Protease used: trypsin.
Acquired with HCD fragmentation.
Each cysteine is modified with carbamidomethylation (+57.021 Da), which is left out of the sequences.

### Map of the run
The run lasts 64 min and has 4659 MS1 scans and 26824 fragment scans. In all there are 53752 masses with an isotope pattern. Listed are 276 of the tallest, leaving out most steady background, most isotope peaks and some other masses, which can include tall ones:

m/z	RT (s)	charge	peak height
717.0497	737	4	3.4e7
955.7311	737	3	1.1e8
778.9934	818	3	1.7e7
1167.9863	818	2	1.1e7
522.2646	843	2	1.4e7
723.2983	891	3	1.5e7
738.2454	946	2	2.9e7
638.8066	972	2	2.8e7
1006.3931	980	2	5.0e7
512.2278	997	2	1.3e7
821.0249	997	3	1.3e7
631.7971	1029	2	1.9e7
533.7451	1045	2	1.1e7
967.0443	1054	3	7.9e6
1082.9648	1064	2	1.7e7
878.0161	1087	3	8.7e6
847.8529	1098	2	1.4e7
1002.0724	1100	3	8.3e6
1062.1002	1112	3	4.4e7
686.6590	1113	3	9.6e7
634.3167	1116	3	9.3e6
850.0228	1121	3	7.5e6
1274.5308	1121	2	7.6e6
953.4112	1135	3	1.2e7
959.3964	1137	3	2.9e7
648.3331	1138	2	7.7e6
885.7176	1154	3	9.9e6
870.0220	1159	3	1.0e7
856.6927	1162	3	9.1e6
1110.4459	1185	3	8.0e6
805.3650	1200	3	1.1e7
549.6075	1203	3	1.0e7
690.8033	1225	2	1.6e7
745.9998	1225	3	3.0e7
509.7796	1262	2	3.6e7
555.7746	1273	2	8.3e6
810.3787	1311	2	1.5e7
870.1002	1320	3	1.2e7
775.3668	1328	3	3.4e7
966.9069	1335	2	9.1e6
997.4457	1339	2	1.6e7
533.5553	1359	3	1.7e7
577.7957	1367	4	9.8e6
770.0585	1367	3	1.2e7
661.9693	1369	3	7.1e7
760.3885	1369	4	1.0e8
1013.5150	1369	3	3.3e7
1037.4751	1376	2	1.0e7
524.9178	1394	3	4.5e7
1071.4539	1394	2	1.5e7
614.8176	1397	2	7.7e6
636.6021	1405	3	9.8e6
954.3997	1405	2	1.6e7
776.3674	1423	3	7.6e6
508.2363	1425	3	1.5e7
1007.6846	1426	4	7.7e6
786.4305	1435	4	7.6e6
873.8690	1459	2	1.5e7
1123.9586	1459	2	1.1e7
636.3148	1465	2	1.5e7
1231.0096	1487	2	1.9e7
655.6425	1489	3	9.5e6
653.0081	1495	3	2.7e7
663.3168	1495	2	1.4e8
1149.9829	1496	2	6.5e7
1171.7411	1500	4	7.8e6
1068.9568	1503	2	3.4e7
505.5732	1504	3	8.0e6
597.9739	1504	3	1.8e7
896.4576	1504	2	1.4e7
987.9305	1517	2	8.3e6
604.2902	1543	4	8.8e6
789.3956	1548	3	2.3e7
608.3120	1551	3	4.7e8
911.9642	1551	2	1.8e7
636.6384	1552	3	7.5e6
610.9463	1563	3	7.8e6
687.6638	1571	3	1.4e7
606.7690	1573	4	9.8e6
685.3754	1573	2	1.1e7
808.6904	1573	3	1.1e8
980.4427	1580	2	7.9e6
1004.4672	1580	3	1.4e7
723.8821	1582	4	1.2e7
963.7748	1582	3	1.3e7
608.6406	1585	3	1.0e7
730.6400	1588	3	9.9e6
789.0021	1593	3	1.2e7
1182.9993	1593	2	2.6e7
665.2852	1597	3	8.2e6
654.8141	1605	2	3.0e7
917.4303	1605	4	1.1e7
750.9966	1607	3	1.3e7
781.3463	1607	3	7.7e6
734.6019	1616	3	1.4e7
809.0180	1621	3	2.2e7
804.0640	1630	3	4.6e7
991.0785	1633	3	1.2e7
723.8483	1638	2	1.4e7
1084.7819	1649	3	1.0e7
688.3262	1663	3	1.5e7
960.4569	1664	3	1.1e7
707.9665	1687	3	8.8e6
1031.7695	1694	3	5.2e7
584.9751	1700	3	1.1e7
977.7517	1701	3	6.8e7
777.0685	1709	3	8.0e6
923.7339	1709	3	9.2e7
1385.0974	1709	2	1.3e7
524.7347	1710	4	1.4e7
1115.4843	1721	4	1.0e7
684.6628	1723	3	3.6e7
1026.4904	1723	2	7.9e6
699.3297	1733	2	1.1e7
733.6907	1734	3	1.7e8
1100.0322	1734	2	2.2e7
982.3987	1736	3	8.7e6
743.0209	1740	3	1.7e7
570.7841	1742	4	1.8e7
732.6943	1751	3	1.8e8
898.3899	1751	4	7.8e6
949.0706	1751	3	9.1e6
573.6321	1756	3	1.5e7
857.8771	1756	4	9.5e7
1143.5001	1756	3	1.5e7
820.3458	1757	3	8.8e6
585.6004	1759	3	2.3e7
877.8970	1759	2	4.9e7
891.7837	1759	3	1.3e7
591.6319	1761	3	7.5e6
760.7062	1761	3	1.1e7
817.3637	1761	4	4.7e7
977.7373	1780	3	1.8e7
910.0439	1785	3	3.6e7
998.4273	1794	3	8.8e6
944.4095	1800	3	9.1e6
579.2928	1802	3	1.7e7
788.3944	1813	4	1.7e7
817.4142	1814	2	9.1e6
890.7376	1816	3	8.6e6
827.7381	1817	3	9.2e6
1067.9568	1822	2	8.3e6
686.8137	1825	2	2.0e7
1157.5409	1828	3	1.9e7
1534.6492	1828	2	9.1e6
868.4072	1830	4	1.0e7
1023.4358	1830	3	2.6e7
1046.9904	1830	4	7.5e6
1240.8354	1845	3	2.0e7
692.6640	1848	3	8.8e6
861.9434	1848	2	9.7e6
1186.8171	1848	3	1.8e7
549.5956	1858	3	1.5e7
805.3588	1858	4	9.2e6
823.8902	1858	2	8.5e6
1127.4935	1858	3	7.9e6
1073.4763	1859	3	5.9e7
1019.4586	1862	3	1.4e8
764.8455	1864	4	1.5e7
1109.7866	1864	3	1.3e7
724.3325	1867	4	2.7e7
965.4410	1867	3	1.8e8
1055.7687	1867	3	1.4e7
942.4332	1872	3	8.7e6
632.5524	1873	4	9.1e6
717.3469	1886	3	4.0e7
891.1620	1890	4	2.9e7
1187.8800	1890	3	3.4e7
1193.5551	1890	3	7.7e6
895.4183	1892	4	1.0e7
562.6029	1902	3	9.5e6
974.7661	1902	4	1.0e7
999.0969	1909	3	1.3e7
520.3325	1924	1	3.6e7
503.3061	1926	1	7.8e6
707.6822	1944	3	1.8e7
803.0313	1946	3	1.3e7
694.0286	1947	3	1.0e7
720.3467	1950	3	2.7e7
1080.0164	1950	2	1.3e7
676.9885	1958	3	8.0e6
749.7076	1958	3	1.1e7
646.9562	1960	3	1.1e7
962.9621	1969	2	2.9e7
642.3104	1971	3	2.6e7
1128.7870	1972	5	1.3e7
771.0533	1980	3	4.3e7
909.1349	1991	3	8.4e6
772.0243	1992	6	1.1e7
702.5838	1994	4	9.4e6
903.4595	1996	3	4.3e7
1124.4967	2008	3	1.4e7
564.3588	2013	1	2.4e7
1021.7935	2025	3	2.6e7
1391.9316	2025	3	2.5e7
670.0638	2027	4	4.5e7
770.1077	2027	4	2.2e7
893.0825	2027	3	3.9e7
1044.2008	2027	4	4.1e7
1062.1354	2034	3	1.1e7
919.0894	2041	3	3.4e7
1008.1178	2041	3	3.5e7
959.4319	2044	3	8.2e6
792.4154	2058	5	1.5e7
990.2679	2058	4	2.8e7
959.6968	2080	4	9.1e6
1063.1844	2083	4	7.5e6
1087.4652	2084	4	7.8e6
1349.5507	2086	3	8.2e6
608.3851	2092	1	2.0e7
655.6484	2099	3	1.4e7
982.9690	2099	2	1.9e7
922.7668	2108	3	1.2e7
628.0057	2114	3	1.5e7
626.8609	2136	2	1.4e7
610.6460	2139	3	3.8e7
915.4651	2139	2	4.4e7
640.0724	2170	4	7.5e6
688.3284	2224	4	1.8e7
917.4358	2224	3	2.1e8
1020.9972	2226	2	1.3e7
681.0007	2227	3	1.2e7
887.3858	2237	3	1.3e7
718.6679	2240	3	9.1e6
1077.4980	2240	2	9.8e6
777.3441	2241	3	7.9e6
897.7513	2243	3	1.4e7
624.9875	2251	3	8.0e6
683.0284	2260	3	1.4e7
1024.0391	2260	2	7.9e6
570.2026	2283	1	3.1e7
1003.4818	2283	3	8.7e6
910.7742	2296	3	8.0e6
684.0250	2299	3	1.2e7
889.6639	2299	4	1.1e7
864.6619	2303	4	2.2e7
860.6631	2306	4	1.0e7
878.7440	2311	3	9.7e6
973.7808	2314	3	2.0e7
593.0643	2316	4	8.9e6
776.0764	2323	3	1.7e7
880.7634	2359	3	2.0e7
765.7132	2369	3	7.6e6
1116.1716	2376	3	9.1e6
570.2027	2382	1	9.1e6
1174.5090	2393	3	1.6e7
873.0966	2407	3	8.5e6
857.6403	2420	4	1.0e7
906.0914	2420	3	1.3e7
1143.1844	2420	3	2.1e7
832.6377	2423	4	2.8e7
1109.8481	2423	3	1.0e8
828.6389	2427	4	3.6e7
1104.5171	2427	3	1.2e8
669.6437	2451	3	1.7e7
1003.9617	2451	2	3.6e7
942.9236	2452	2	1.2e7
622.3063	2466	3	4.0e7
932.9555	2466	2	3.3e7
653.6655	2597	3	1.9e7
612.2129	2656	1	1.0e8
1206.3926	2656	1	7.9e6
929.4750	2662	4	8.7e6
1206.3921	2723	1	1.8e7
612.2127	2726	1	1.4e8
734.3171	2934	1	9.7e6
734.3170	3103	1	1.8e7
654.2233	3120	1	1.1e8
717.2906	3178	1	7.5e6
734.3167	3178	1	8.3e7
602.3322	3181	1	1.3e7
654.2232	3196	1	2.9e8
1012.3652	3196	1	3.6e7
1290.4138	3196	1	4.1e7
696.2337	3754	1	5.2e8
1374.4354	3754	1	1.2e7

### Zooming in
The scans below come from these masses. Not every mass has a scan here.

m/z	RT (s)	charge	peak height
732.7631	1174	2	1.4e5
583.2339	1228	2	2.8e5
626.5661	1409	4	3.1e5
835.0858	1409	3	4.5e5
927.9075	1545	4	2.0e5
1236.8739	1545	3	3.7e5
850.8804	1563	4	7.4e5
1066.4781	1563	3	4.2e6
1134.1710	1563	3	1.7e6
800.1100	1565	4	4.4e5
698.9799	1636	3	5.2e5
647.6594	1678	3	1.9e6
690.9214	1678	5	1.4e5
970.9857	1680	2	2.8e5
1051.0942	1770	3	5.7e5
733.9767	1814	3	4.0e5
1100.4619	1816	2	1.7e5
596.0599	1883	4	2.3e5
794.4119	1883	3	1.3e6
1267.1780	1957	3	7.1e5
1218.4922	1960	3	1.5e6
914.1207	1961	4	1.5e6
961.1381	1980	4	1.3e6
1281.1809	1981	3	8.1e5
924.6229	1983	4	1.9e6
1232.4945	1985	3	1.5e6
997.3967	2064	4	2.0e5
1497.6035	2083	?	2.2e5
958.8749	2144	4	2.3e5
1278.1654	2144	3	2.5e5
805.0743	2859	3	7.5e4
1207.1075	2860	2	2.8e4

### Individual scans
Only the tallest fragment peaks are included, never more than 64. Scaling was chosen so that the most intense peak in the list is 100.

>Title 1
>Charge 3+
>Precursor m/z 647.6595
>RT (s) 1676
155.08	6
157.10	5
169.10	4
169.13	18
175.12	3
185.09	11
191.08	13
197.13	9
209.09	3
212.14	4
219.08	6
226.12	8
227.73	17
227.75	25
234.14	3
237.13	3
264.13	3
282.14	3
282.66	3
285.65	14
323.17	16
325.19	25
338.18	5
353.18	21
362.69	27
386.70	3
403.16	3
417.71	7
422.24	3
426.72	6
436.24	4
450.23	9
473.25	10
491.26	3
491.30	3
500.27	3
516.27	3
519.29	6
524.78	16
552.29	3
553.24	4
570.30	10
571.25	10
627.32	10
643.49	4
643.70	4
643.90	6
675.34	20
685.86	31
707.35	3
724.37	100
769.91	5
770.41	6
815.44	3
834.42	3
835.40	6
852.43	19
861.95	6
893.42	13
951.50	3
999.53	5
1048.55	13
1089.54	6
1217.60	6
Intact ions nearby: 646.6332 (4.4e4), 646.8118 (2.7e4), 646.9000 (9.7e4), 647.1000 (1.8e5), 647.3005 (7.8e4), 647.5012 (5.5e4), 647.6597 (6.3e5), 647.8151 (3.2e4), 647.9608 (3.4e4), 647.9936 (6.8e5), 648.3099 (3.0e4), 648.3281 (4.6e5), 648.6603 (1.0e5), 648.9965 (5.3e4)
Call: SMPSPAPPQPVQPGPPGGSR (0.99)
Peak labels: [(175.12, "y1"), (473.25, "y5"), (237.13, "y5++"), (570.30, "y6"), (285.65, "y6++"), (627.32, "y7"), (724.37, "y8"), (362.69, "y8++"), (852.43, "y9"), (426.72, "y9++"), (951.50, "y10"), (1048.55, "y11"), (524.78, "y11++"), (685.86, "y14++"), (769.91, "y16++"), (861.95, "y18++"), (219.08, "b2"), (403.16, "b4"), (571.25, "b6"), (893.42, "b9"), (1089.54, "b11"), (1217.60, "b12"), (552.29, "y6-H2O"), (707.35, "y8-NH3"), (834.42, "y9-H2O"), (835.40, "y9-NH3"), (417.71, "y9-H2O++"), (516.27, "y11-NH3++"), (553.24, "b6-H2O"), (191.08, "a2"), (155.08, "int PG"), (157.10, "int PS-CO"), (169.10, "int PA"), (169.13, "int PV-CO"), (185.09, "int PS"), (197.13, "int PV"), (226.12, "int PQ"), (264.13, "int PSP-H2O"), (282.14, "int PSP"), (323.17, "int PPQ"), (325.19, "int QPV"), (353.18, "int PSPA"), (422.24, "int PQPV"), (450.23, "int PSPAP"), (491.26, "int PAPPQ"), (519.29, "int PPQPV"), (770.41, "y16++ iso1")]

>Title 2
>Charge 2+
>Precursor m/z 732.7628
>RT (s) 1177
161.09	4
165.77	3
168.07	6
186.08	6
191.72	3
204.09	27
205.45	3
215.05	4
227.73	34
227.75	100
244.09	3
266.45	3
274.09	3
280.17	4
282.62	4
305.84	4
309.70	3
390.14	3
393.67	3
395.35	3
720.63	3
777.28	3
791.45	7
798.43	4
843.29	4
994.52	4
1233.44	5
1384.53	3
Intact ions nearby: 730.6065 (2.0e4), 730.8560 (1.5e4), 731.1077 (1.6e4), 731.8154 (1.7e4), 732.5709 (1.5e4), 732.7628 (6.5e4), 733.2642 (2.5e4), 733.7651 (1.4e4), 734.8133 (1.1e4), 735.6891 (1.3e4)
Call: ACGEGFCDSCSSK (0.60)
Peak labels: [(843.29, "y7"), (1233.44, "y11")]

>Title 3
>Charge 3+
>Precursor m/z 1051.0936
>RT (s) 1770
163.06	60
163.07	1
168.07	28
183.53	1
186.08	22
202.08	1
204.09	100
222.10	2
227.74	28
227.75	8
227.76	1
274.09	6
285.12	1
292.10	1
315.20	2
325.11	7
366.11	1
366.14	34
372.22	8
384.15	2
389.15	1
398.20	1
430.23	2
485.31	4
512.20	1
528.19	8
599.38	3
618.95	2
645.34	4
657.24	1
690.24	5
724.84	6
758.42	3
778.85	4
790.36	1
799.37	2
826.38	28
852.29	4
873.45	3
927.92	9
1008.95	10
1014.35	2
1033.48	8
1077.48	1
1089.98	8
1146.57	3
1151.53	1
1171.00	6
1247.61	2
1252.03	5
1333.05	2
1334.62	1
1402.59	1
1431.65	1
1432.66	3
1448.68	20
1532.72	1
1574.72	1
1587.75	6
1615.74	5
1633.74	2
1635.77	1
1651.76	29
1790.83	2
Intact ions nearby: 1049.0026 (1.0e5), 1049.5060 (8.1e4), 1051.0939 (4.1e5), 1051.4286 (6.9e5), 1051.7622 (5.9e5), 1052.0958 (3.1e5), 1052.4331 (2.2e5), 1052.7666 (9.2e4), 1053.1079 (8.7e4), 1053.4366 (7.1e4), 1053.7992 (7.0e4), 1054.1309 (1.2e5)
Call: NSTLCDLCIGPAK plus an N-glycan near 1703 Da; its composition is open (0.90)
Peak labels: [(315.20, "y3"), (372.22, "y4"), (485.31, "y5"), (645.34, "y6"), (758.42, "y7"), (873.45, "y8"), (1033.48, "y9"), (1146.57, "y10"), (1247.61, "y11"), (202.08, "b2"), (1077.48, "b9"), (285.12, "b3-H2O"), (398.20, "b4-H2O"), (168.07, "HexNAc-2H2O"), (186.08, "HexNAc-H2O"), (204.09, "HexNAc"), (366.14, "HexHexNAc"), (528.19, "Hex2HexNAc"), (618.95, "Y2+++"), (724.84, "Y0++"), (826.38, "Y1++"), (927.92, "Y2++"), (1008.95, "Y3++"), (1089.98, "Y4++"), (1171.00, "Y5++"), (1448.68, "Y0"), (1651.76, "Y1"), (389.15, "int LCD")]

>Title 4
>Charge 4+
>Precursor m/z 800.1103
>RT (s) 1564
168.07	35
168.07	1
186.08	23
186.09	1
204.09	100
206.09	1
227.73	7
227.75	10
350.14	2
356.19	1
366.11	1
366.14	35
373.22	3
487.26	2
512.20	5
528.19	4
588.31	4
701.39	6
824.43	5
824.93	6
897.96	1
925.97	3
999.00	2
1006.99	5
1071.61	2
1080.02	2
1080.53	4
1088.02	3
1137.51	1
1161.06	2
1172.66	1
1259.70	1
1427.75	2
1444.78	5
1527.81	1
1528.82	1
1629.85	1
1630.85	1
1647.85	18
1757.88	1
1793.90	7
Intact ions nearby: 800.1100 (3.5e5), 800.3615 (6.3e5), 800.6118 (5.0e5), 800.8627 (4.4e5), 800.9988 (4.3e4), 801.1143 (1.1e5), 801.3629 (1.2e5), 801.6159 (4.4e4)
Call: ANSTGTLVITNPTR with an N-glycan of about 1753 Da, composition not settled (0.90)
Peak labels: [(373.22, "y3"), (487.26, "y4"), (588.31, "y5"), (701.39, "y6"), (1071.61, "y10"), (1172.66, "y11"), (1259.70, "y12"), (186.09, "b2"), (356.19, "y3-NH3"), (168.07, "b2-H2O"), (168.07, "HexNAc-2H2O"), (186.08, "HexNAc-H2O"), (204.09, "HexNAc"), (366.14, "HexHexNAc"), (512.20, "HexHexNAcFuc"), (528.19, "Hex2HexNAc"), (824.43, "Y1++"), (925.97, "Y2++"), (999.00, "Y2+Fuc++"), (1006.99, "Y3++"), (1088.02, "Y4++"), (1444.78, "Y0"), (1647.85, "Y1"), (1793.90, "Y1+Fuc"), (824.93, "Y1++ iso1")]

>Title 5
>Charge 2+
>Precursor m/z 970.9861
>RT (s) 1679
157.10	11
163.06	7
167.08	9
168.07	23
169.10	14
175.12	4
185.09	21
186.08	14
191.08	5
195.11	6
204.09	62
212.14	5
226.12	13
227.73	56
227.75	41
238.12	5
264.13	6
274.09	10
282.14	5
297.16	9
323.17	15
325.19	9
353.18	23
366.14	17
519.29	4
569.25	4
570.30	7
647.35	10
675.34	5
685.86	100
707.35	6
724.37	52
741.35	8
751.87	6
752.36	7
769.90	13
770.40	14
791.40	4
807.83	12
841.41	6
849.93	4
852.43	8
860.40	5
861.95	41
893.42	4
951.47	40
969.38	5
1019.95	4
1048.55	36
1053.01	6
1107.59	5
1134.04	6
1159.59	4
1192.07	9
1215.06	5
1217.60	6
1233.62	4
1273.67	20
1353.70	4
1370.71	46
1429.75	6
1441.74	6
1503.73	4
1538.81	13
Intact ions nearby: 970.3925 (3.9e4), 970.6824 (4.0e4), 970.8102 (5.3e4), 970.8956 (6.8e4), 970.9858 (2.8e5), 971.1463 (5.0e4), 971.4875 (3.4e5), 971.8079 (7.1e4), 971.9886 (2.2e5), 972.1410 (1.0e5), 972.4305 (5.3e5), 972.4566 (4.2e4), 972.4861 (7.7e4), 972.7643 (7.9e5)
Same neutral mass as scan 1, in a different charge state and at about the same time. The peaks in common include scan 1's y1, y6, y8, y9, y11, y14++, y16++ and y18++.
Call: SMPSPAPPQPVQPGPPGGSR (0.99)
Peak labels: [(175.12, "y1"), (570.30, "y6"), (724.37, "y8"), (852.43, "y9"), (1048.55, "y11"), (1273.67, "y13"), (1370.71, "y14"), (685.86, "y14++"), (1441.74, "y15"), (1538.81, "y16"), (769.90, "y16++"), (861.95, "y18++"), (893.42, "b9"), (1217.60, "b12"), (707.35, "y8-NH3"), (1159.59, "y12-NH3"), (1353.70, "y14-NH3"), (191.08, "a2"), (157.10, "int PS-CO"), (167.08, "int PS-H2O"), (169.10, "int PA"), (185.09, "int PS"), (195.11, "int PP"), (226.12, "int PQ"), (264.13, "int PSP-H2O"), (282.14, "int PSP"), (323.17, "int PPQ"), (325.19, "int QPV"), (353.18, "int PSPA"), (519.29, "int PPQPV"), (647.35, "int PPQPVQ"), (770.40, "y16++ iso1")]

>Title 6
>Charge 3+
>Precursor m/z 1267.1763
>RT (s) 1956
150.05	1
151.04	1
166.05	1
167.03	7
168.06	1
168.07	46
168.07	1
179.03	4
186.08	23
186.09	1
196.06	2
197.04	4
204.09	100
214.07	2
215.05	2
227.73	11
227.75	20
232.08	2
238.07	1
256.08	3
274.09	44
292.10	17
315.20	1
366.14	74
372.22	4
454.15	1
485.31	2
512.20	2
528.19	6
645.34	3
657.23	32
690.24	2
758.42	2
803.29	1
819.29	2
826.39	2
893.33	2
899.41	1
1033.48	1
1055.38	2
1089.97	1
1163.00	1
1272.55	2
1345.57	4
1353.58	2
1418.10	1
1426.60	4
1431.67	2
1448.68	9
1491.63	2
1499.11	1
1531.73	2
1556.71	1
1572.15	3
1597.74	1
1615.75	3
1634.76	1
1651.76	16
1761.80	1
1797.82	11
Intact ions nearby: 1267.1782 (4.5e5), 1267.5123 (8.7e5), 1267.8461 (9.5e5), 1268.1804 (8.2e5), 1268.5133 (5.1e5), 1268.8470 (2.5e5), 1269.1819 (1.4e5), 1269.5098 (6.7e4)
Call: N(HexNAc4Hex5Fuc1NeuAc2)STLCDLCIGPAK (0.90)
Peak labels: [(315.20, "y3"), (372.22, "y4"), (485.31, "y5"), (645.34, "y6"), (758.42, "y7"), (1033.48, "y9"), (168.07, "HexNAc-2H2O"), (186.08, "HexNAc-H2O"), (204.09, "HexNAc"), (274.09, "NeuAc-H2O"), (292.10, "NeuAc"), (366.14, "HexHexNAc"), (512.20, "HexHexNAcFuc"), (528.19, "Hex2HexNAc"), (657.23, "HexHexNAcNeuAc"), (826.39, "Y1++"), (899.41, "Y1+Fuc++"), (1089.97, "Y4++"), (1448.68, "Y0"), (1651.76, "Y1"), (1797.82, "Y1+Fuc")]

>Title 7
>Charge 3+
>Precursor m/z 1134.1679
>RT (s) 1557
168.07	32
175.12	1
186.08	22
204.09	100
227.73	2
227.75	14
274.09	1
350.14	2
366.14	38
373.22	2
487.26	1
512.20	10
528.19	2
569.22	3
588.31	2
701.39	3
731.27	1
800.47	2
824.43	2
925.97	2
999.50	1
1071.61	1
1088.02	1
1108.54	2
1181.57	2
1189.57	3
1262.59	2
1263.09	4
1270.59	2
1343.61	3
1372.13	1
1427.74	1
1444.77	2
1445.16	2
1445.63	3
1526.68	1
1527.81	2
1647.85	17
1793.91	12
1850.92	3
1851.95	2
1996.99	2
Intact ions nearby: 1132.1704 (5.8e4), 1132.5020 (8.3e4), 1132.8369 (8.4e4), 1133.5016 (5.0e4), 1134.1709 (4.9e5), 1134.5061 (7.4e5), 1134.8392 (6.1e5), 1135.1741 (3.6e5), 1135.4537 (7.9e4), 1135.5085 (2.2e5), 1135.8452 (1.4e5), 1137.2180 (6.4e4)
Call: ANSTGTLVITNPTR, glycosylated (about 1956 Da of glycan, composition uncertain) (0.90)
Peak labels: [(175.12, "y1"), (373.22, "y3"), (487.26, "y4"), (588.31, "y5"), (701.39, "y6"), (800.47, "y7"), (1071.61, "y10"), (168.07, "HexNAc-2H2O"), (186.08, "HexNAc-H2O"), (204.09, "HexNAc"), (366.14, "HexHexNAc"), (512.20, "HexHexNAcFuc"), (528.19, "Hex2HexNAc"), (824.43, "Y1++"), (925.97, "Y2++"), (1088.02, "Y4++"), (1444.77, "Y0"), (1647.85, "Y1"), (1793.91, "Y1+Fuc"), (1850.92, "Y2"), (1996.99, "Y2+Fuc")]

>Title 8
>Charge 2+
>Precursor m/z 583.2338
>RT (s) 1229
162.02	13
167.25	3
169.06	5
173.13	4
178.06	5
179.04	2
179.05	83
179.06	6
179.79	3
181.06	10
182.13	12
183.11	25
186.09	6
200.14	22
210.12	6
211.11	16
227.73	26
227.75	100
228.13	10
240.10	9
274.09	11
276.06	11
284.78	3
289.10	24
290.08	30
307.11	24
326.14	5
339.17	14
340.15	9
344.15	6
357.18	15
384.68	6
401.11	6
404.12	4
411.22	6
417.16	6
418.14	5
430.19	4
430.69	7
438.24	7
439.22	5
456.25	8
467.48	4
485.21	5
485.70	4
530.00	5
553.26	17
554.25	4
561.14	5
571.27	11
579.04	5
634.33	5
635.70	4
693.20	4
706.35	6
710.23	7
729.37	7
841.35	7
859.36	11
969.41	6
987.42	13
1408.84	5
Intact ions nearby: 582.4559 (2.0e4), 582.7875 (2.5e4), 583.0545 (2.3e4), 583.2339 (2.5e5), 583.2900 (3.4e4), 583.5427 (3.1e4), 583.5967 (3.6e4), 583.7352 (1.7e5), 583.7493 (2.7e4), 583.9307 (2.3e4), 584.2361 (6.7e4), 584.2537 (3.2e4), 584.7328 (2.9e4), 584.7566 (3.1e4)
Call: QVEVDCQQC (0.99)
Peak labels: [(179.05, "y1"), (307.11, "y2"), (710.23, "y5"), (228.13, "b2"), (357.18, "b3"), (456.25, "b4"), (571.27, "b5"), (859.36, "b7"), (987.42, "b8"), (289.10, "y2-H2O"), (290.08, "y2-NH3"), (417.16, "y3-H2O"), (418.14, "y3-NH3"), (693.20, "y5-NH3"), (210.12, "b2-H2O"), (211.11, "b2-NH3"), (339.17, "b3-H2O"), (340.15, "b3-NH3"), (438.24, "b4-H2O"), (439.22, "b4-NH3"), (553.26, "b5-H2O"), (554.25, "b5-NH3"), (841.35, "b7-H2O"), (969.41, "b8-H2O"), (200.14, "a2"), (276.06, "int DC"), (326.14, "int EVD-H2O"), (344.15, "int EVD"), (404.12, "int DCQ")]

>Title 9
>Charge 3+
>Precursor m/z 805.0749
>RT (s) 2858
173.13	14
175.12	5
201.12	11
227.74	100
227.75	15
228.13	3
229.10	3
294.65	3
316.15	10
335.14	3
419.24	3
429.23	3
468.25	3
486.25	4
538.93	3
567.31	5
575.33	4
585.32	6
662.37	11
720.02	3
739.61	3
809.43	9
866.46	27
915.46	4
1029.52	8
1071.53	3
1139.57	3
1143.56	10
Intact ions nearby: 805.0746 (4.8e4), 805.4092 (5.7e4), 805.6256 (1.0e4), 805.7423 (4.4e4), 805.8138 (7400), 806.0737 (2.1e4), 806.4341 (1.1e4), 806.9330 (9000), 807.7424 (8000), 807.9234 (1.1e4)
Call: TVDIGVVSAEDALNYGFSGVMLR (0.99)
Peak labels: [(175.12, "y1"), (419.24, "y3"), (575.33, "y5"), (662.37, "y6"), (809.43, "y7"), (866.46, "y8"), (1029.52, "y9"), (1143.56, "y10"), (201.12, "b2"), (316.15, "b3"), (429.23, "b4"), (486.25, "b5"), (585.32, "b6"), (468.25, "b5-H2O"), (567.31, "b6-H2O"), (1139.57, "b12-H2O"), (173.13, "a2"), (228.13, "int LN"), (335.14, "int NYG")]

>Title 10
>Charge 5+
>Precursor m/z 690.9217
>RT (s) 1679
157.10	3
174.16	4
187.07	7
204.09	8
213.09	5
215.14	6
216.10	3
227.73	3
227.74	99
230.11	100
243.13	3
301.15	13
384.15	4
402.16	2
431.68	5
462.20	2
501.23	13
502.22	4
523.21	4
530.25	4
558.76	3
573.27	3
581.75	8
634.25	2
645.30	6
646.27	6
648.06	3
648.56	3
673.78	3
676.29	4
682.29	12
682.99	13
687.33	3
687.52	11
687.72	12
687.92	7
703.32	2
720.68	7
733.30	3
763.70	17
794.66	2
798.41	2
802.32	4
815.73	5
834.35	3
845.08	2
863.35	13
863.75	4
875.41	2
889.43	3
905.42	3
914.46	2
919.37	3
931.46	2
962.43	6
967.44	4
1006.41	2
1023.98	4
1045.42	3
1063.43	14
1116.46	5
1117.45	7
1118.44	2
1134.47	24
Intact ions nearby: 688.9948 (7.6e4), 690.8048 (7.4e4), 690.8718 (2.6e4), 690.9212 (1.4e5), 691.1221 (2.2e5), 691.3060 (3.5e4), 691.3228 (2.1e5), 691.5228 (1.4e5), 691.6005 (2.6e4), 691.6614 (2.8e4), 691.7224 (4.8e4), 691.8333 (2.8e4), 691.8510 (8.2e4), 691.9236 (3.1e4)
Call: SREESSGEGSGVEILANRPYTDGPGGN(deam)GQYTHK (0.75)
Peak labels: [(905.42, "y8"), (962.43, "y9"), (530.25, "y10++"), (558.76, "y11++"), (967.44, "y18++"), (645.30, "y18+++"), (1023.98, "y19++"), (682.99, "y19+++"), (720.68, "y20+++"), (763.70, "y21+++"), (815.73, "y23+++"), (863.75, "y25+++"), (502.22, "b4"), (676.29, "b6"), (431.68, "b8++"), (919.37, "b9"), (1006.41, "b10"), (1063.43, "b11"), (581.75, "b12++"), (646.27, "b13++"), (1045.42, "b11-H2O"), (523.21, "b11-H2O++"), (687.52, "parent-NH3^5"), (301.15, "int GSGV"), (384.15, "int PGGN(deam)G"), (687.72, "parent-NH3^5 iso1"), (687.92, "parent-NH3^5 iso2")]

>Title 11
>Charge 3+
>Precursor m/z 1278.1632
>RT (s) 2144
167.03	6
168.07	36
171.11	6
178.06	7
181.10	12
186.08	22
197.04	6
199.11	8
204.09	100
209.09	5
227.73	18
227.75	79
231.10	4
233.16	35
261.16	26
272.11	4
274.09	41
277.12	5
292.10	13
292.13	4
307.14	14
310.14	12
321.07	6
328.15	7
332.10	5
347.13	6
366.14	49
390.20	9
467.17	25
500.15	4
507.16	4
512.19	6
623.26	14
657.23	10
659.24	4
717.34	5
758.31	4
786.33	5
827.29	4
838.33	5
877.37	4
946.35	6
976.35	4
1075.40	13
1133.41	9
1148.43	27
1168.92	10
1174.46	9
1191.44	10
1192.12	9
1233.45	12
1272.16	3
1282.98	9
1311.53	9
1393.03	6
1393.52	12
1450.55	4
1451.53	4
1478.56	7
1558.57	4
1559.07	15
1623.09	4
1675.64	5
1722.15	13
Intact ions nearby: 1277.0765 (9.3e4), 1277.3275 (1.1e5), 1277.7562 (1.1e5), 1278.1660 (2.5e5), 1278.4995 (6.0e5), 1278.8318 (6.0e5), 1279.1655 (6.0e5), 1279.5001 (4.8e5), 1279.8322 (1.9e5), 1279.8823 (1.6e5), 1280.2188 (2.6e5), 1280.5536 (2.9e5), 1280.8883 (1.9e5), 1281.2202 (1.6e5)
Call: LFEPTECGNGYVEAGEECDCGFHVECYGVCCK (0.99)
Peak labels: [(307.14, "y2"), (467.17, "y3"), (623.26, "y5"), (786.33, "y6"), (946.35, "y7"), (1075.40, "y8"), (1174.46, "y9"), (1311.53, "y10"), (758.31, "y12++"), (1675.64, "y13"), (838.33, "y13++"), (1133.41, "y18++"), (1168.92, "y19++"), (1233.45, "y20++"), (1282.98, "y21++"), (1393.03, "y23++"), (1478.56, "y25++"), (1558.57, "y26++"), (1623.09, "y27++"), (1722.15, "y29++"), (1148.43, "y29+++"), (1191.44, "y30+++"), (261.16, "b2"), (390.20, "b3"), (717.34, "b6"), (877.37, "b7"), (233.16, "a2"), (1272.16, "parent-H2O+++"), (310.14, "int EPT-H2O"), (328.15, "int EPT"), (332.10, "int CGN"), (659.24, "int PTECGN"), (1393.52, "y23++ iso1")]

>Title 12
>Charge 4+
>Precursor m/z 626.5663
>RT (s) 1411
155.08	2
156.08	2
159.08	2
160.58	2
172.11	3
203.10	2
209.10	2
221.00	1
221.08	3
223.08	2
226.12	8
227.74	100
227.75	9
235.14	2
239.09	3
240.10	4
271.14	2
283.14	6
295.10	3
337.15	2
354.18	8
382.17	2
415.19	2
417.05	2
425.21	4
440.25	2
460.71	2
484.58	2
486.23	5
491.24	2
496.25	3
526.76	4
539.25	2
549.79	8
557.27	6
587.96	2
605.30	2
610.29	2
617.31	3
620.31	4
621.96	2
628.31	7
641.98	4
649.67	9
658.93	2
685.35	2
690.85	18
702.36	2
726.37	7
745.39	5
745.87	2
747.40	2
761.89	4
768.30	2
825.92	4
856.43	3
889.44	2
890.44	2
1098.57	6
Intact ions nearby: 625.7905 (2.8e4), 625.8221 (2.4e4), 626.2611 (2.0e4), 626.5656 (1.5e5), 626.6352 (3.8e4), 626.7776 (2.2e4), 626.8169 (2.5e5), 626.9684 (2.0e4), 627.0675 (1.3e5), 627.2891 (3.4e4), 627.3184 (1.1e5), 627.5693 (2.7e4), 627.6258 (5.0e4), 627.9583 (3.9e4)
Call: ASQQAAAPQQAAPGQPQQGSFVAHK (0.90)
Peak labels: [(745.39, "y7"), (1098.57, "y10"), (549.79, "y10++"), (690.85, "y13++"), (726.37, "y14++"), (484.58, "y14+++"), (761.89, "y15++"), (825.92, "y16++"), (649.67, "y19+++"), (159.08, "b2"), (415.19, "b4"), (486.23, "b5"), (557.27, "b6"), (628.31, "b7"), (856.43, "y8-NH3"), (605.30, "y11-NH3++"), (539.25, "b6-H2O"), (610.29, "b7-H2O"), (226.12, "int APG"), (271.14, "int QAA"), (283.14, "int PGQ"), (354.18, "int PQQ"), (425.21, "int APQQ"), (496.25, "int PQQAA")]

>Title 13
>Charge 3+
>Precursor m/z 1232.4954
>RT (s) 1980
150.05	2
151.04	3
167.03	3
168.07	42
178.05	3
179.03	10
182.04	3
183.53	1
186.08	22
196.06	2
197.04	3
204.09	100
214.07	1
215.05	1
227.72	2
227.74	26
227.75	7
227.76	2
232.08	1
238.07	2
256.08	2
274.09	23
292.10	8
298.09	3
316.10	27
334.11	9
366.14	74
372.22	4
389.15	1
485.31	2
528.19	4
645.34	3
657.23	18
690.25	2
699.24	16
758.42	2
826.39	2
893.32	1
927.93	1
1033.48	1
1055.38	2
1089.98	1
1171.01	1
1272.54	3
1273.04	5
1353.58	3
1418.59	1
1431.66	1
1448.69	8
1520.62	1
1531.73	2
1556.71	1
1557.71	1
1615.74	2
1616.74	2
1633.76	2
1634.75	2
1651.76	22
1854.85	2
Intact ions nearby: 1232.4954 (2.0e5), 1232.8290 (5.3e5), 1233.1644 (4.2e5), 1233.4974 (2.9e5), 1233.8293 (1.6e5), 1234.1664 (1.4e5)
Call: N(HexNAc5Hex4NeuAc2)STLCDLCIGPAK as its M+1 isotope (0.90)
Peak labels: [(372.22, "y4"), (485.31, "y5"), (645.34, "y6"), (758.42, "y7"), (1033.48, "y9"), (168.07, "HexNAc-2H2O"), (186.08, "HexNAc-H2O"), (204.09, "HexNAc"), (274.09, "NeuAc-H2O"), (292.10, "NeuAc"), (366.14, "HexHexNAc"), (528.19, "Hex2HexNAc"), (657.23, "HexHexNAcNeuAc"), (826.39, "Y1++"), (927.93, "Y2++"), (1089.98, "Y4++"), (1171.01, "Y5++"), (1448.69, "Y0"), (1651.76, "Y1"), (1854.85, "Y2"), (389.15, "int LCD")]

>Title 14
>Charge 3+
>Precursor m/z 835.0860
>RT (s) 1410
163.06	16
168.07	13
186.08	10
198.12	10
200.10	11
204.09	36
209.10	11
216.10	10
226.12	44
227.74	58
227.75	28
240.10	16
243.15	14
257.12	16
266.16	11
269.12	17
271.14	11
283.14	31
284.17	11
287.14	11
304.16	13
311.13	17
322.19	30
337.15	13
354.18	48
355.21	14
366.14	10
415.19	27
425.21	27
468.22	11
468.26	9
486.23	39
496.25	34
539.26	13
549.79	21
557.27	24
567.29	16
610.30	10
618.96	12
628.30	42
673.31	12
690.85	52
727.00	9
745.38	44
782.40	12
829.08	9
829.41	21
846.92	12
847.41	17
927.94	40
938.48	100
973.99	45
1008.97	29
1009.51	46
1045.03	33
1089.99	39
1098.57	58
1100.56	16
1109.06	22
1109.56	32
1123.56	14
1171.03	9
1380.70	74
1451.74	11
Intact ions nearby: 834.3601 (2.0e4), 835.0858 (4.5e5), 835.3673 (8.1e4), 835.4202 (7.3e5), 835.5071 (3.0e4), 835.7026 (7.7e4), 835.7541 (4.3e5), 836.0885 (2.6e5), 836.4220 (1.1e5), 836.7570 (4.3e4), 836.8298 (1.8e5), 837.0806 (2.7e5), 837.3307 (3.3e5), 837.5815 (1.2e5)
The same neutral mass as scan 12, at another charge and at about the same time. Recurring here: that scan's b4, b5, b6, b7, y10, y10++ and y13++.
Call: ASQQAAAPQQAAPGQPQQGSFVAHK (0.90)
Peak labels: [(284.17, "y2"), (355.21, "y3"), (1098.57, "y10"), (549.79, "y10++"), (1380.70, "y13"), (690.85, "y13++"), (1451.74, "y14"), (938.48, "y18++"), (973.99, "y19++"), (1009.51, "y20++"), (1045.03, "y21++"), (1109.06, "y22++"), (782.40, "y23+++"), (287.14, "b3"), (415.19, "b4"), (486.23, "b5"), (557.27, "b6"), (628.30, "b7"), (1123.56, "b12"), (266.16, "y2-H2O"), (269.12, "b3-H2O"), (468.22, "b5-H2O"), (539.26, "b6-H2O"), (610.30, "b7-H2O"), (829.08, "parent-H2O+++"), (829.41, "parent-NH3+++"), (198.12, "int PQ-CO"), (200.10, "int QA"), (209.10, "int AH"), (216.10, "int SQ"), (226.12, "int PQ"), (257.12, "int QQ"), (271.14, "int QAA"), (283.14, "int PGQ"), (354.18, "int PQQ"), (425.21, "int APQQ"), (496.25, "int PQQAA"), (1109.56, "y22++ iso1")]

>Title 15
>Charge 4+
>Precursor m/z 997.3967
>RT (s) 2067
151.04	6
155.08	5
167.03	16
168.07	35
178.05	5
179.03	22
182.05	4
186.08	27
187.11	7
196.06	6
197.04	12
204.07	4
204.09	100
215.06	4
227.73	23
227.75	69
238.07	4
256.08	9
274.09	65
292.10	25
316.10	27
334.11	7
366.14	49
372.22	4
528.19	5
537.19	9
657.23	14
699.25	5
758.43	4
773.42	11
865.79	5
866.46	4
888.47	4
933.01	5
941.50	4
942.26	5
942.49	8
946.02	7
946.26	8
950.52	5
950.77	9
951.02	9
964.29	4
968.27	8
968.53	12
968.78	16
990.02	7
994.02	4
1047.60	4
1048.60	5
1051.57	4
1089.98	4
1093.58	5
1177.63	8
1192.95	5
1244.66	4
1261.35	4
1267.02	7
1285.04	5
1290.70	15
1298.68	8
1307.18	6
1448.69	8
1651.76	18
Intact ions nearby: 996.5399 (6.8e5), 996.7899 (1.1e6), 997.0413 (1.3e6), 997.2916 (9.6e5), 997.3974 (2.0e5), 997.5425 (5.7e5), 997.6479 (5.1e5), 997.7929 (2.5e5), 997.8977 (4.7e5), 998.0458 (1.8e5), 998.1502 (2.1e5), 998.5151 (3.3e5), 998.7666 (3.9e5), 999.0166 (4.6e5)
Call: no confident match

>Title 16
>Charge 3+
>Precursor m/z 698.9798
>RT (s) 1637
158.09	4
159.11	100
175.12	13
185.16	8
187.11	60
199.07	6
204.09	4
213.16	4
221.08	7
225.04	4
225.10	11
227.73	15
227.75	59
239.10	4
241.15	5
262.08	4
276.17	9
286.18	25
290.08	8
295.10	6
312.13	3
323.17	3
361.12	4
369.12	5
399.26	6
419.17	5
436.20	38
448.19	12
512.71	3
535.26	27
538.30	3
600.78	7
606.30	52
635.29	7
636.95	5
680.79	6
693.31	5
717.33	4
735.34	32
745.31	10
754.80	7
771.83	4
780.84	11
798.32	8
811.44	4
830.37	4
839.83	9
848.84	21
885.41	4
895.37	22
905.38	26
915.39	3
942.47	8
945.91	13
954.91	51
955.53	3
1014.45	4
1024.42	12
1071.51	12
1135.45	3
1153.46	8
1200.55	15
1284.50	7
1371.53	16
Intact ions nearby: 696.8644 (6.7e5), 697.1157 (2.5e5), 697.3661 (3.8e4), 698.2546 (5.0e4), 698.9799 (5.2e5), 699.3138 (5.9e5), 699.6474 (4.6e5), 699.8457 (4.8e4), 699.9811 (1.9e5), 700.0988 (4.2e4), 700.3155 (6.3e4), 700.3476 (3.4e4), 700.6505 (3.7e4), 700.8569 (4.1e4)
Call: SVVLTSHSMEECEAVCTR (0.99)
Peak labels: [(175.12, "y1"), (276.17, "y2"), (436.20, "y3"), (535.26, "y4"), (606.30, "y5"), (735.34, "y6"), (895.37, "y7"), (448.19, "y7++"), (1024.42, "y8"), (512.71, "y8++"), (1153.46, "y9"), (1284.50, "y10"), (1371.53, "y11"), (754.80, "y12++"), (798.32, "y13++"), (848.84, "y14++"), (905.38, "y15++"), (954.91, "y16++"), (636.95, "y16+++"), (187.11, "b2"), (286.18, "b3"), (399.26, "b4"), (811.44, "b8"), (942.47, "b9"), (1071.51, "b10"), (1200.55, "b11"), (600.78, "b11++"), (680.79, "b12++"), (745.31, "b13++"), (780.84, "b14++"), (830.37, "b15++"), (158.09, "y1-NH3"), (419.17, "y3-NH3"), (717.33, "y6-H2O"), (1135.45, "y9-H2O"), (839.83, "y14-H2O++"), (945.91, "y16-H2O++"), (771.83, "b14-H2O++"), (159.11, "a2"), (693.31, "parent-NH3+++"), (185.16, "int VL-CO"), (213.16, "int VL"), (225.10, "int SH"), (262.08, "int CT"), (290.08, "int EC"), (312.13, "int SHS"), (361.12, "int CEA")]

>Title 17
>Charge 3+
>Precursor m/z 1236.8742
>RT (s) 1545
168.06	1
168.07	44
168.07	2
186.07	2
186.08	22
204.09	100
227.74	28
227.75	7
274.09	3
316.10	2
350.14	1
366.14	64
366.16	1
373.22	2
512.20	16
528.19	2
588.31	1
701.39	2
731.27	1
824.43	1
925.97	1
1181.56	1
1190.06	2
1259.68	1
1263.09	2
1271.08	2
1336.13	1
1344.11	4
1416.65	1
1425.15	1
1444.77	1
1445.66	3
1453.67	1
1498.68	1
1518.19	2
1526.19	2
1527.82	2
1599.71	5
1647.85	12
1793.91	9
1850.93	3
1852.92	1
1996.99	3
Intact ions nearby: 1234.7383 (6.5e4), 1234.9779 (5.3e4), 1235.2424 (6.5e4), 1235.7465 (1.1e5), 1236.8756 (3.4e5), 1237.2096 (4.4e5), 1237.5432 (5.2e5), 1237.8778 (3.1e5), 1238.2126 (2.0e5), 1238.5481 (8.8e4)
Call: ANSTGTLVITNPTR carrying about 2264 Da of N-glycan of unsettled composition (0.90)
Peak labels: [(373.22, "y3"), (588.31, "y5"), (701.39, "y6"), (1259.68, "y12"), (168.07, "b2-H2O"), (168.07, "HexNAc-2H2O"), (186.08, "HexNAc-H2O"), (204.09, "HexNAc"), (366.14, "HexHexNAc"), (512.20, "HexHexNAcFuc"), (528.19, "Hex2HexNAc"), (824.43, "Y1++"), (925.97, "Y2++"), (1444.77, "Y0"), (1647.85, "Y1"), (1793.91, "Y1+Fuc"), (1850.93, "Y2"), (1996.99, "Y2+Fuc")]

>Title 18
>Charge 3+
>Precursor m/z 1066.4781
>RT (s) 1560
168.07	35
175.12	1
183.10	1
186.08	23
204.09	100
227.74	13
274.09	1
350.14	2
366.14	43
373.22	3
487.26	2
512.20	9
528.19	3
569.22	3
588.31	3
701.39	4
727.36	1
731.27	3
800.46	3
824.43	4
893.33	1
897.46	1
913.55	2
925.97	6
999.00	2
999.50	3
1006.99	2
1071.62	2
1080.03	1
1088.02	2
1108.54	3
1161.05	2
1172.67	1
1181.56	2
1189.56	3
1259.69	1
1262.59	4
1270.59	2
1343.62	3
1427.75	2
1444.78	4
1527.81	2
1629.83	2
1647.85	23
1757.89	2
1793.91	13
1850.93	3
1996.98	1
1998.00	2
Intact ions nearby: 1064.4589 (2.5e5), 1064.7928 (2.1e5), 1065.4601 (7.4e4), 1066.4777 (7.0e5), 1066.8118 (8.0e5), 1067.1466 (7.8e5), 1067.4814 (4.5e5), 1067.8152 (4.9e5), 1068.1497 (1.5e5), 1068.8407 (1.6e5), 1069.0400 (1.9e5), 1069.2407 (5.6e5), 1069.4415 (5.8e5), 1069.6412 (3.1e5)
Call: ANSTGTLVITNPTR plus an N-glycan near 1753 Da; its composition is open (0.90)
Peak labels: [(175.12, "y1"), (373.22, "y3"), (487.26, "y4"), (588.31, "y5"), (701.39, "y6"), (800.46, "y7"), (913.55, "y8"), (1071.62, "y10"), (1172.67, "y11"), (1259.69, "y12"), (727.36, "b8-NH3"), (168.07, "HexNAc-2H2O"), (186.08, "HexNAc-H2O"), (204.09, "HexNAc"), (366.14, "HexHexNAc"), (512.20, "HexHexNAcFuc"), (528.19, "Hex2HexNAc"), (824.43, "Y1++"), (897.46, "Y1+Fuc++"), (925.97, "Y2++"), (999.00, "Y2+Fuc++"), (1006.99, "Y3++"), (1088.02, "Y4++"), (1444.78, "Y0"), (1647.85, "Y1"), (1793.91, "Y1+Fuc"), (1850.93, "Y2"), (1996.98, "Y2+Fuc"), (999.50, "Y2+Fuc++ iso1"), (1998.00, "Y2+Fuc iso1")]

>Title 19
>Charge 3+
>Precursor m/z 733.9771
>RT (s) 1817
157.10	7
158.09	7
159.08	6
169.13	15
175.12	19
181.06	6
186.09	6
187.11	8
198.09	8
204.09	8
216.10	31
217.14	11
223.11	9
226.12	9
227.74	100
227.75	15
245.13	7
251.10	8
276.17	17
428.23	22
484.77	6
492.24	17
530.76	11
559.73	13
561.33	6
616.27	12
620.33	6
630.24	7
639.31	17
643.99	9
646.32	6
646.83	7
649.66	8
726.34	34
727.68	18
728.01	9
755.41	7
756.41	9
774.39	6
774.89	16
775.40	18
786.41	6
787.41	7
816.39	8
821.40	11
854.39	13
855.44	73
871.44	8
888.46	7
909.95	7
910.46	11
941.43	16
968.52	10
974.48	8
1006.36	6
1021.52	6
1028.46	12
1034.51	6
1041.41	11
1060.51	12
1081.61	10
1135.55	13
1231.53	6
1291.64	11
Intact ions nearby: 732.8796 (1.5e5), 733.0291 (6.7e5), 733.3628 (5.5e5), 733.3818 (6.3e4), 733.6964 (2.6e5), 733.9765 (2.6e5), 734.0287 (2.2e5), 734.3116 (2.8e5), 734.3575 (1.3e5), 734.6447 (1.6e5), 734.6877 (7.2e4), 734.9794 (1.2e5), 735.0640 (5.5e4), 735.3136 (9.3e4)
Call: LMSQESYSDMSSQSFSETR (0.99)
Peak labels: [(175.12, "y1"), (276.17, "y2"), (492.24, "y4"), (639.31, "y5"), (726.34, "y6"), (854.39, "y7"), (941.43, "y8"), (1028.46, "y9"), (245.13, "b2"), (1041.41, "b9"), (158.09, "y1-NH3"), (217.14, "a2")]

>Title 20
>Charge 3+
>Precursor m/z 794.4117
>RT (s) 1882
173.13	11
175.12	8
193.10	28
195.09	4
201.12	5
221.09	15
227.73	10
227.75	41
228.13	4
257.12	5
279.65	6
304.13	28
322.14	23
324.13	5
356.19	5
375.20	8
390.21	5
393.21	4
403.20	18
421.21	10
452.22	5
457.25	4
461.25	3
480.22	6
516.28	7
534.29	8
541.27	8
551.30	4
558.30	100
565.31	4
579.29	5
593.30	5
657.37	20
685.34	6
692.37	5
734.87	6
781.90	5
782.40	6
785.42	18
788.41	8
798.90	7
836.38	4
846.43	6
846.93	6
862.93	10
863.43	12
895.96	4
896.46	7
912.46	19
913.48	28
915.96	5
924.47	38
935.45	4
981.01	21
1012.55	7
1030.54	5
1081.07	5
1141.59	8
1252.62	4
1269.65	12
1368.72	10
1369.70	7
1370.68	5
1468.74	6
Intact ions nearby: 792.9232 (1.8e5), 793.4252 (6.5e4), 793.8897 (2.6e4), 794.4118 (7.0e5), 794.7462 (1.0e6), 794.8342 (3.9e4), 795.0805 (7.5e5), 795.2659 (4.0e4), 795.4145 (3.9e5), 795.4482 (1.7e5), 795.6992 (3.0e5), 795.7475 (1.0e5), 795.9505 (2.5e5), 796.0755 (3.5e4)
Call: GYTVLGVEGHVQEVQQVPASQR (0.99)
Peak labels: [(175.12, "y1"), (390.21, "y3"), (461.25, "y4"), (558.30, "y5"), (279.65, "y5++"), (657.37, "y6"), (785.42, "y7"), (393.21, "y7++"), (913.48, "y8"), (457.25, "y8++"), (1012.55, "y9"), (1141.59, "y10"), (1269.65, "y11"), (1368.72, "y12"), (781.90, "y14++"), (846.43, "y15++"), (895.96, "y16++"), (924.47, "y17++"), (981.01, "y18++"), (1030.54, "y19++"), (1081.07, "y20++"), (221.09, "b2"), (322.14, "b3"), (421.21, "b4"), (534.29, "b5"), (685.34, "b13++"), (1468.74, "b14"), (734.87, "b14++"), (798.90, "b15++"), (862.93, "b16++"), (912.46, "b17++"), (541.27, "y5-NH3"), (896.46, "y8-NH3"), (1252.62, "y11-NH3"), (915.96, "y17-NH3++"), (304.13, "b3-H2O"), (403.20, "b4-H2O"), (516.28, "b5-H2O"), (193.10, "a2"), (788.41, "parent-H2O+++"), (173.13, "int TV-CO"), (195.09, "int GH"), (201.12, "int TV"), (228.13, "int VQ"), (257.12, "int QQ"), (324.13, "int EGH"), (356.19, "int VQQ"), (782.40, "y14++ iso1"), (846.93, "y15++ iso1"), (863.43, "b16++ iso1")]

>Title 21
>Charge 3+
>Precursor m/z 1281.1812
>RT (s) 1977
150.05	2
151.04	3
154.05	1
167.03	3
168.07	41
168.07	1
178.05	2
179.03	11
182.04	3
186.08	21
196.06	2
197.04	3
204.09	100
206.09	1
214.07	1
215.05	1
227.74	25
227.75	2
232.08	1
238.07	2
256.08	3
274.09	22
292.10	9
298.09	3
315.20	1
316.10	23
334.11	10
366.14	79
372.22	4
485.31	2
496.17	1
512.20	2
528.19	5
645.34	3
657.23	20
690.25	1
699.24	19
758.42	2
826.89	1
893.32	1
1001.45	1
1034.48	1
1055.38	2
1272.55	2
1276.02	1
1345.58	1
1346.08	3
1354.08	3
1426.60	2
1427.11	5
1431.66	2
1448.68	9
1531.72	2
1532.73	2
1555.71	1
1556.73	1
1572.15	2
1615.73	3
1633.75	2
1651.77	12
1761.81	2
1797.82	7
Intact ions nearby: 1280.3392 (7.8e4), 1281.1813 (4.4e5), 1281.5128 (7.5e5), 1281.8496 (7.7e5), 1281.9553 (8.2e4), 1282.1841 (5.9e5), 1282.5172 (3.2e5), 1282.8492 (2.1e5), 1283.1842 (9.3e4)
Call: N(HexNAc5Hex4Fuc1NeuAc2)STLCDLCIGPAK as its M+1 isotope (0.90)
Peak labels: [(315.20, "y3"), (372.22, "y4"), (485.31, "y5"), (645.34, "y6"), (758.42, "y7"), (168.07, "HexNAc-2H2O"), (186.08, "HexNAc-H2O"), (204.09, "HexNAc"), (274.09, "NeuAc-H2O"), (292.10, "NeuAc"), (366.14, "HexHexNAc"), (512.20, "HexHexNAcFuc"), (528.19, "Hex2HexNAc"), (657.23, "HexHexNAcNeuAc"), (1448.68, "Y0"), (1651.77, "Y1"), (1797.82, "Y1+Fuc")]

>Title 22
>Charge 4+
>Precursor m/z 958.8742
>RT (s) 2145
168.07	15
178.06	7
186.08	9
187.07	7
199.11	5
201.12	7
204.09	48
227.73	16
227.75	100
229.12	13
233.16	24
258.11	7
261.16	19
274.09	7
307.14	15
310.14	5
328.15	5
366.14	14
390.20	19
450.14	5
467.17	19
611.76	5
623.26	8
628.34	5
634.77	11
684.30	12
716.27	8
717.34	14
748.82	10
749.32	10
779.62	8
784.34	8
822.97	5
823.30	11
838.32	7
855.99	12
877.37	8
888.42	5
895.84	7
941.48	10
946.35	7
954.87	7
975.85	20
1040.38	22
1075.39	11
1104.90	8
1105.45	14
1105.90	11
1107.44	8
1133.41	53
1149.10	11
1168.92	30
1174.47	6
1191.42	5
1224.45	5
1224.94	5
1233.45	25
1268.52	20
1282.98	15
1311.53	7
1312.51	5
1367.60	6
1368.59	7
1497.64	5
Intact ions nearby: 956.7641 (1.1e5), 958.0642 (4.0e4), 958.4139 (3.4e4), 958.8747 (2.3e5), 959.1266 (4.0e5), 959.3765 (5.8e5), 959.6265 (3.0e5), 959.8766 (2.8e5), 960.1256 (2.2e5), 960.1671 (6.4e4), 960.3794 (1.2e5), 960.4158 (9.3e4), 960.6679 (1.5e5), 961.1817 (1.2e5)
The same neutral mass as scan 11, in a different charge state and at about the same time. The peaks in common include that scan's y8, y9, y10, y13++, y18++, y19++, y20++ and y21++.
Call: LFEPTECGNGYVEAGEECDCGFHVECYGVCCK (0.99)
Peak labels: [(307.14, "y2"), (467.17, "y3"), (623.26, "y5"), (946.35, "y7"), (1075.39, "y8"), (1174.47, "y9"), (1311.53, "y10"), (838.32, "y13++"), (895.84, "y14++"), (975.85, "y15++"), (1040.38, "y16++"), (1104.90, "y17++"), (1133.41, "y18++"), (1168.92, "y19++"), (779.62, "y19+++"), (1233.45, "y20++"), (1282.98, "y21++"), (261.16, "b2"), (390.20, "b3"), (717.34, "b6"), (877.37, "b7"), (1105.45, "b10"), (1268.52, "b11"), (1367.60, "b12"), (450.14, "y3-NH3"), (1224.45, "y20-H2O++"), (1224.94, "y20-NH3++"), (233.16, "a2"), (187.07, "int GE"), (199.11, "int PT"), (201.12, "int VE-CO"), (229.12, "int VE"), (258.11, "int EAG"), (310.14, "int EPT-H2O"), (328.15, "int EPT"), (1368.59, "b12 iso1")]

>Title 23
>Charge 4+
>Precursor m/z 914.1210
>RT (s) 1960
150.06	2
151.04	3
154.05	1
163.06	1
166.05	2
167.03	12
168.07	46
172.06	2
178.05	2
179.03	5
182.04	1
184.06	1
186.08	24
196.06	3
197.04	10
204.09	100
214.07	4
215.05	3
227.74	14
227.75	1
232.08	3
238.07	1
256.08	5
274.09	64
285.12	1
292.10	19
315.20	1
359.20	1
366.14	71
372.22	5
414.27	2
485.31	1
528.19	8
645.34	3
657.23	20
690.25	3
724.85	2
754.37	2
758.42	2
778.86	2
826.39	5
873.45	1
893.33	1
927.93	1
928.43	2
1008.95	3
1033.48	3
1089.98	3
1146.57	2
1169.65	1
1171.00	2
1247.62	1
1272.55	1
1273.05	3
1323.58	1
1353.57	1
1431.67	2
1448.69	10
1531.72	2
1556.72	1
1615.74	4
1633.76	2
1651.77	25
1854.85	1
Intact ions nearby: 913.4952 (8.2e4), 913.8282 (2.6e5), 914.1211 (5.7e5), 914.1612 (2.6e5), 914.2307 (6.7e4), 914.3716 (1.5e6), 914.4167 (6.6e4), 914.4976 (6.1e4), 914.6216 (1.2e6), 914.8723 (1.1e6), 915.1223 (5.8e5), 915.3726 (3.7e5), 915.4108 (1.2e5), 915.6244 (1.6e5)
Call: N(HexNAc4Hex5NeuAc2)STLCDLCIGPAK (0.90)
Peak labels: [(315.20, "y3"), (372.22, "y4"), (485.31, "y5"), (645.34, "y6"), (758.42, "y7"), (873.45, "y8"), (1033.48, "y9"), (1146.57, "y10"), (1247.62, "y11"), (285.12, "b3-H2O"), (168.07, "HexNAc-2H2O"), (186.08, "HexNAc-H2O"), (204.09, "HexNAc"), (274.09, "NeuAc-H2O"), (292.10, "NeuAc"), (366.14, "HexHexNAc"), (528.19, "Hex2HexNAc"), (657.23, "HexHexNAcNeuAc"), (724.85, "Y0++"), (826.39, "Y1++"), (927.93, "Y2++"), (1008.95, "Y3++"), (1089.98, "Y4++"), (1171.00, "Y5++"), (1448.69, "Y0"), (1651.77, "Y1"), (1854.85, "Y2"), (928.43, "Y2++ iso1")]

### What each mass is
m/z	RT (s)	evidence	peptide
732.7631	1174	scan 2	ACGEGFCDSCSSK (uncertain)
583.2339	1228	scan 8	QVEVDCQQC
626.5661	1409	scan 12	ASQQAAAPQQAAPGQPQQGSFVAHK
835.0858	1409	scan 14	ASQQAAAPQQAAPGQPQQGSFVAHK
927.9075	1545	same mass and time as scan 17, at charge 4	ANSTGTLVITNPTR carrying about 2264 Da of N-glycan of unsettled composition
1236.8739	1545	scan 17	ANSTGTLVITNPTR, glycosylated (about 2264 Da of glycan, composition uncertain)
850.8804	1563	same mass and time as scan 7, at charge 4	ANSTGTLVITNPTR carrying about 1956 Da of N-glycan of unsettled composition
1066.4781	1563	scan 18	ANSTGTLVITNPTR carrying about 1753 Da of N-glycan of unsettled composition
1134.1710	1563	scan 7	ANSTGTLVITNPTR with an N-glycan of about 1956 Da, composition not settled
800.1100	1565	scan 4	ANSTGTLVITNPTR with an N-glycan of about 1753 Da, composition not settled
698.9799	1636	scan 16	SVVLTSHSMEECEAVCTR
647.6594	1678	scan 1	SMPSPAPPQPVQPGPPGGSR
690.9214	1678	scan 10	SREESSGEGSGVEILANRPYTDGPGGN(deam)GQYTHK (uncertain)
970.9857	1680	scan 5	SMPSPAPPQPVQPGPPGGSR
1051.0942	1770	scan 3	NSTLCDLCIGPAK with an N-glycan of about 1703 Da, composition not settled
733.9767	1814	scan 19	LMSQESYSDMSSQSFSETR
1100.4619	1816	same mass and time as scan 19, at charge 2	LMSQESYSDMSSQSFSETR
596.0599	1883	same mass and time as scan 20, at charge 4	GYTVLGVEGHVQEVQQVPASQR
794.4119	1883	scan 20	GYTVLGVEGHVQEVQQVPASQR
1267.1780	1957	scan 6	N(HexNAc4Hex5Fuc1NeuAc2)STLCDLCIGPAK
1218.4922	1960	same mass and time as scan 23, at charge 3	N(HexNAc4Hex5NeuAc2)STLCDLCIGPAK
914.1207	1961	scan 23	N(HexNAc4Hex5NeuAc2)STLCDLCIGPAK
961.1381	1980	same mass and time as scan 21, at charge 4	N(HexNAc5Hex4Fuc1NeuAc2)STLCDLCIGPAK as its M+1 isotope
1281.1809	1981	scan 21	N(HexNAc5Hex4Fuc1NeuAc2)STLCDLCIGPAK as its M+1 isotope
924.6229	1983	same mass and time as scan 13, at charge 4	N(HexNAc5Hex4NeuAc2)STLCDLCIGPAK as its M+1 isotope
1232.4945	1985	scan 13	N(HexNAc5Hex4NeuAc2)STLCDLCIGPAK as its M+1 isotope
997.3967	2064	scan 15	unlabelled
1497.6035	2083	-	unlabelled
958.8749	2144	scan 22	LFEPTECGNGYVEAGEECDCGFHVECYGVCCK
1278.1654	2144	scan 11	LFEPTECGNGYVEAGEECDCGFHVECYGVCCK
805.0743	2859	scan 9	TVDIGVVSAEDALNYGFSGVMLR
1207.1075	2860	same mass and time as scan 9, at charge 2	TVDIGVVSAEDALNYGFSGVMLR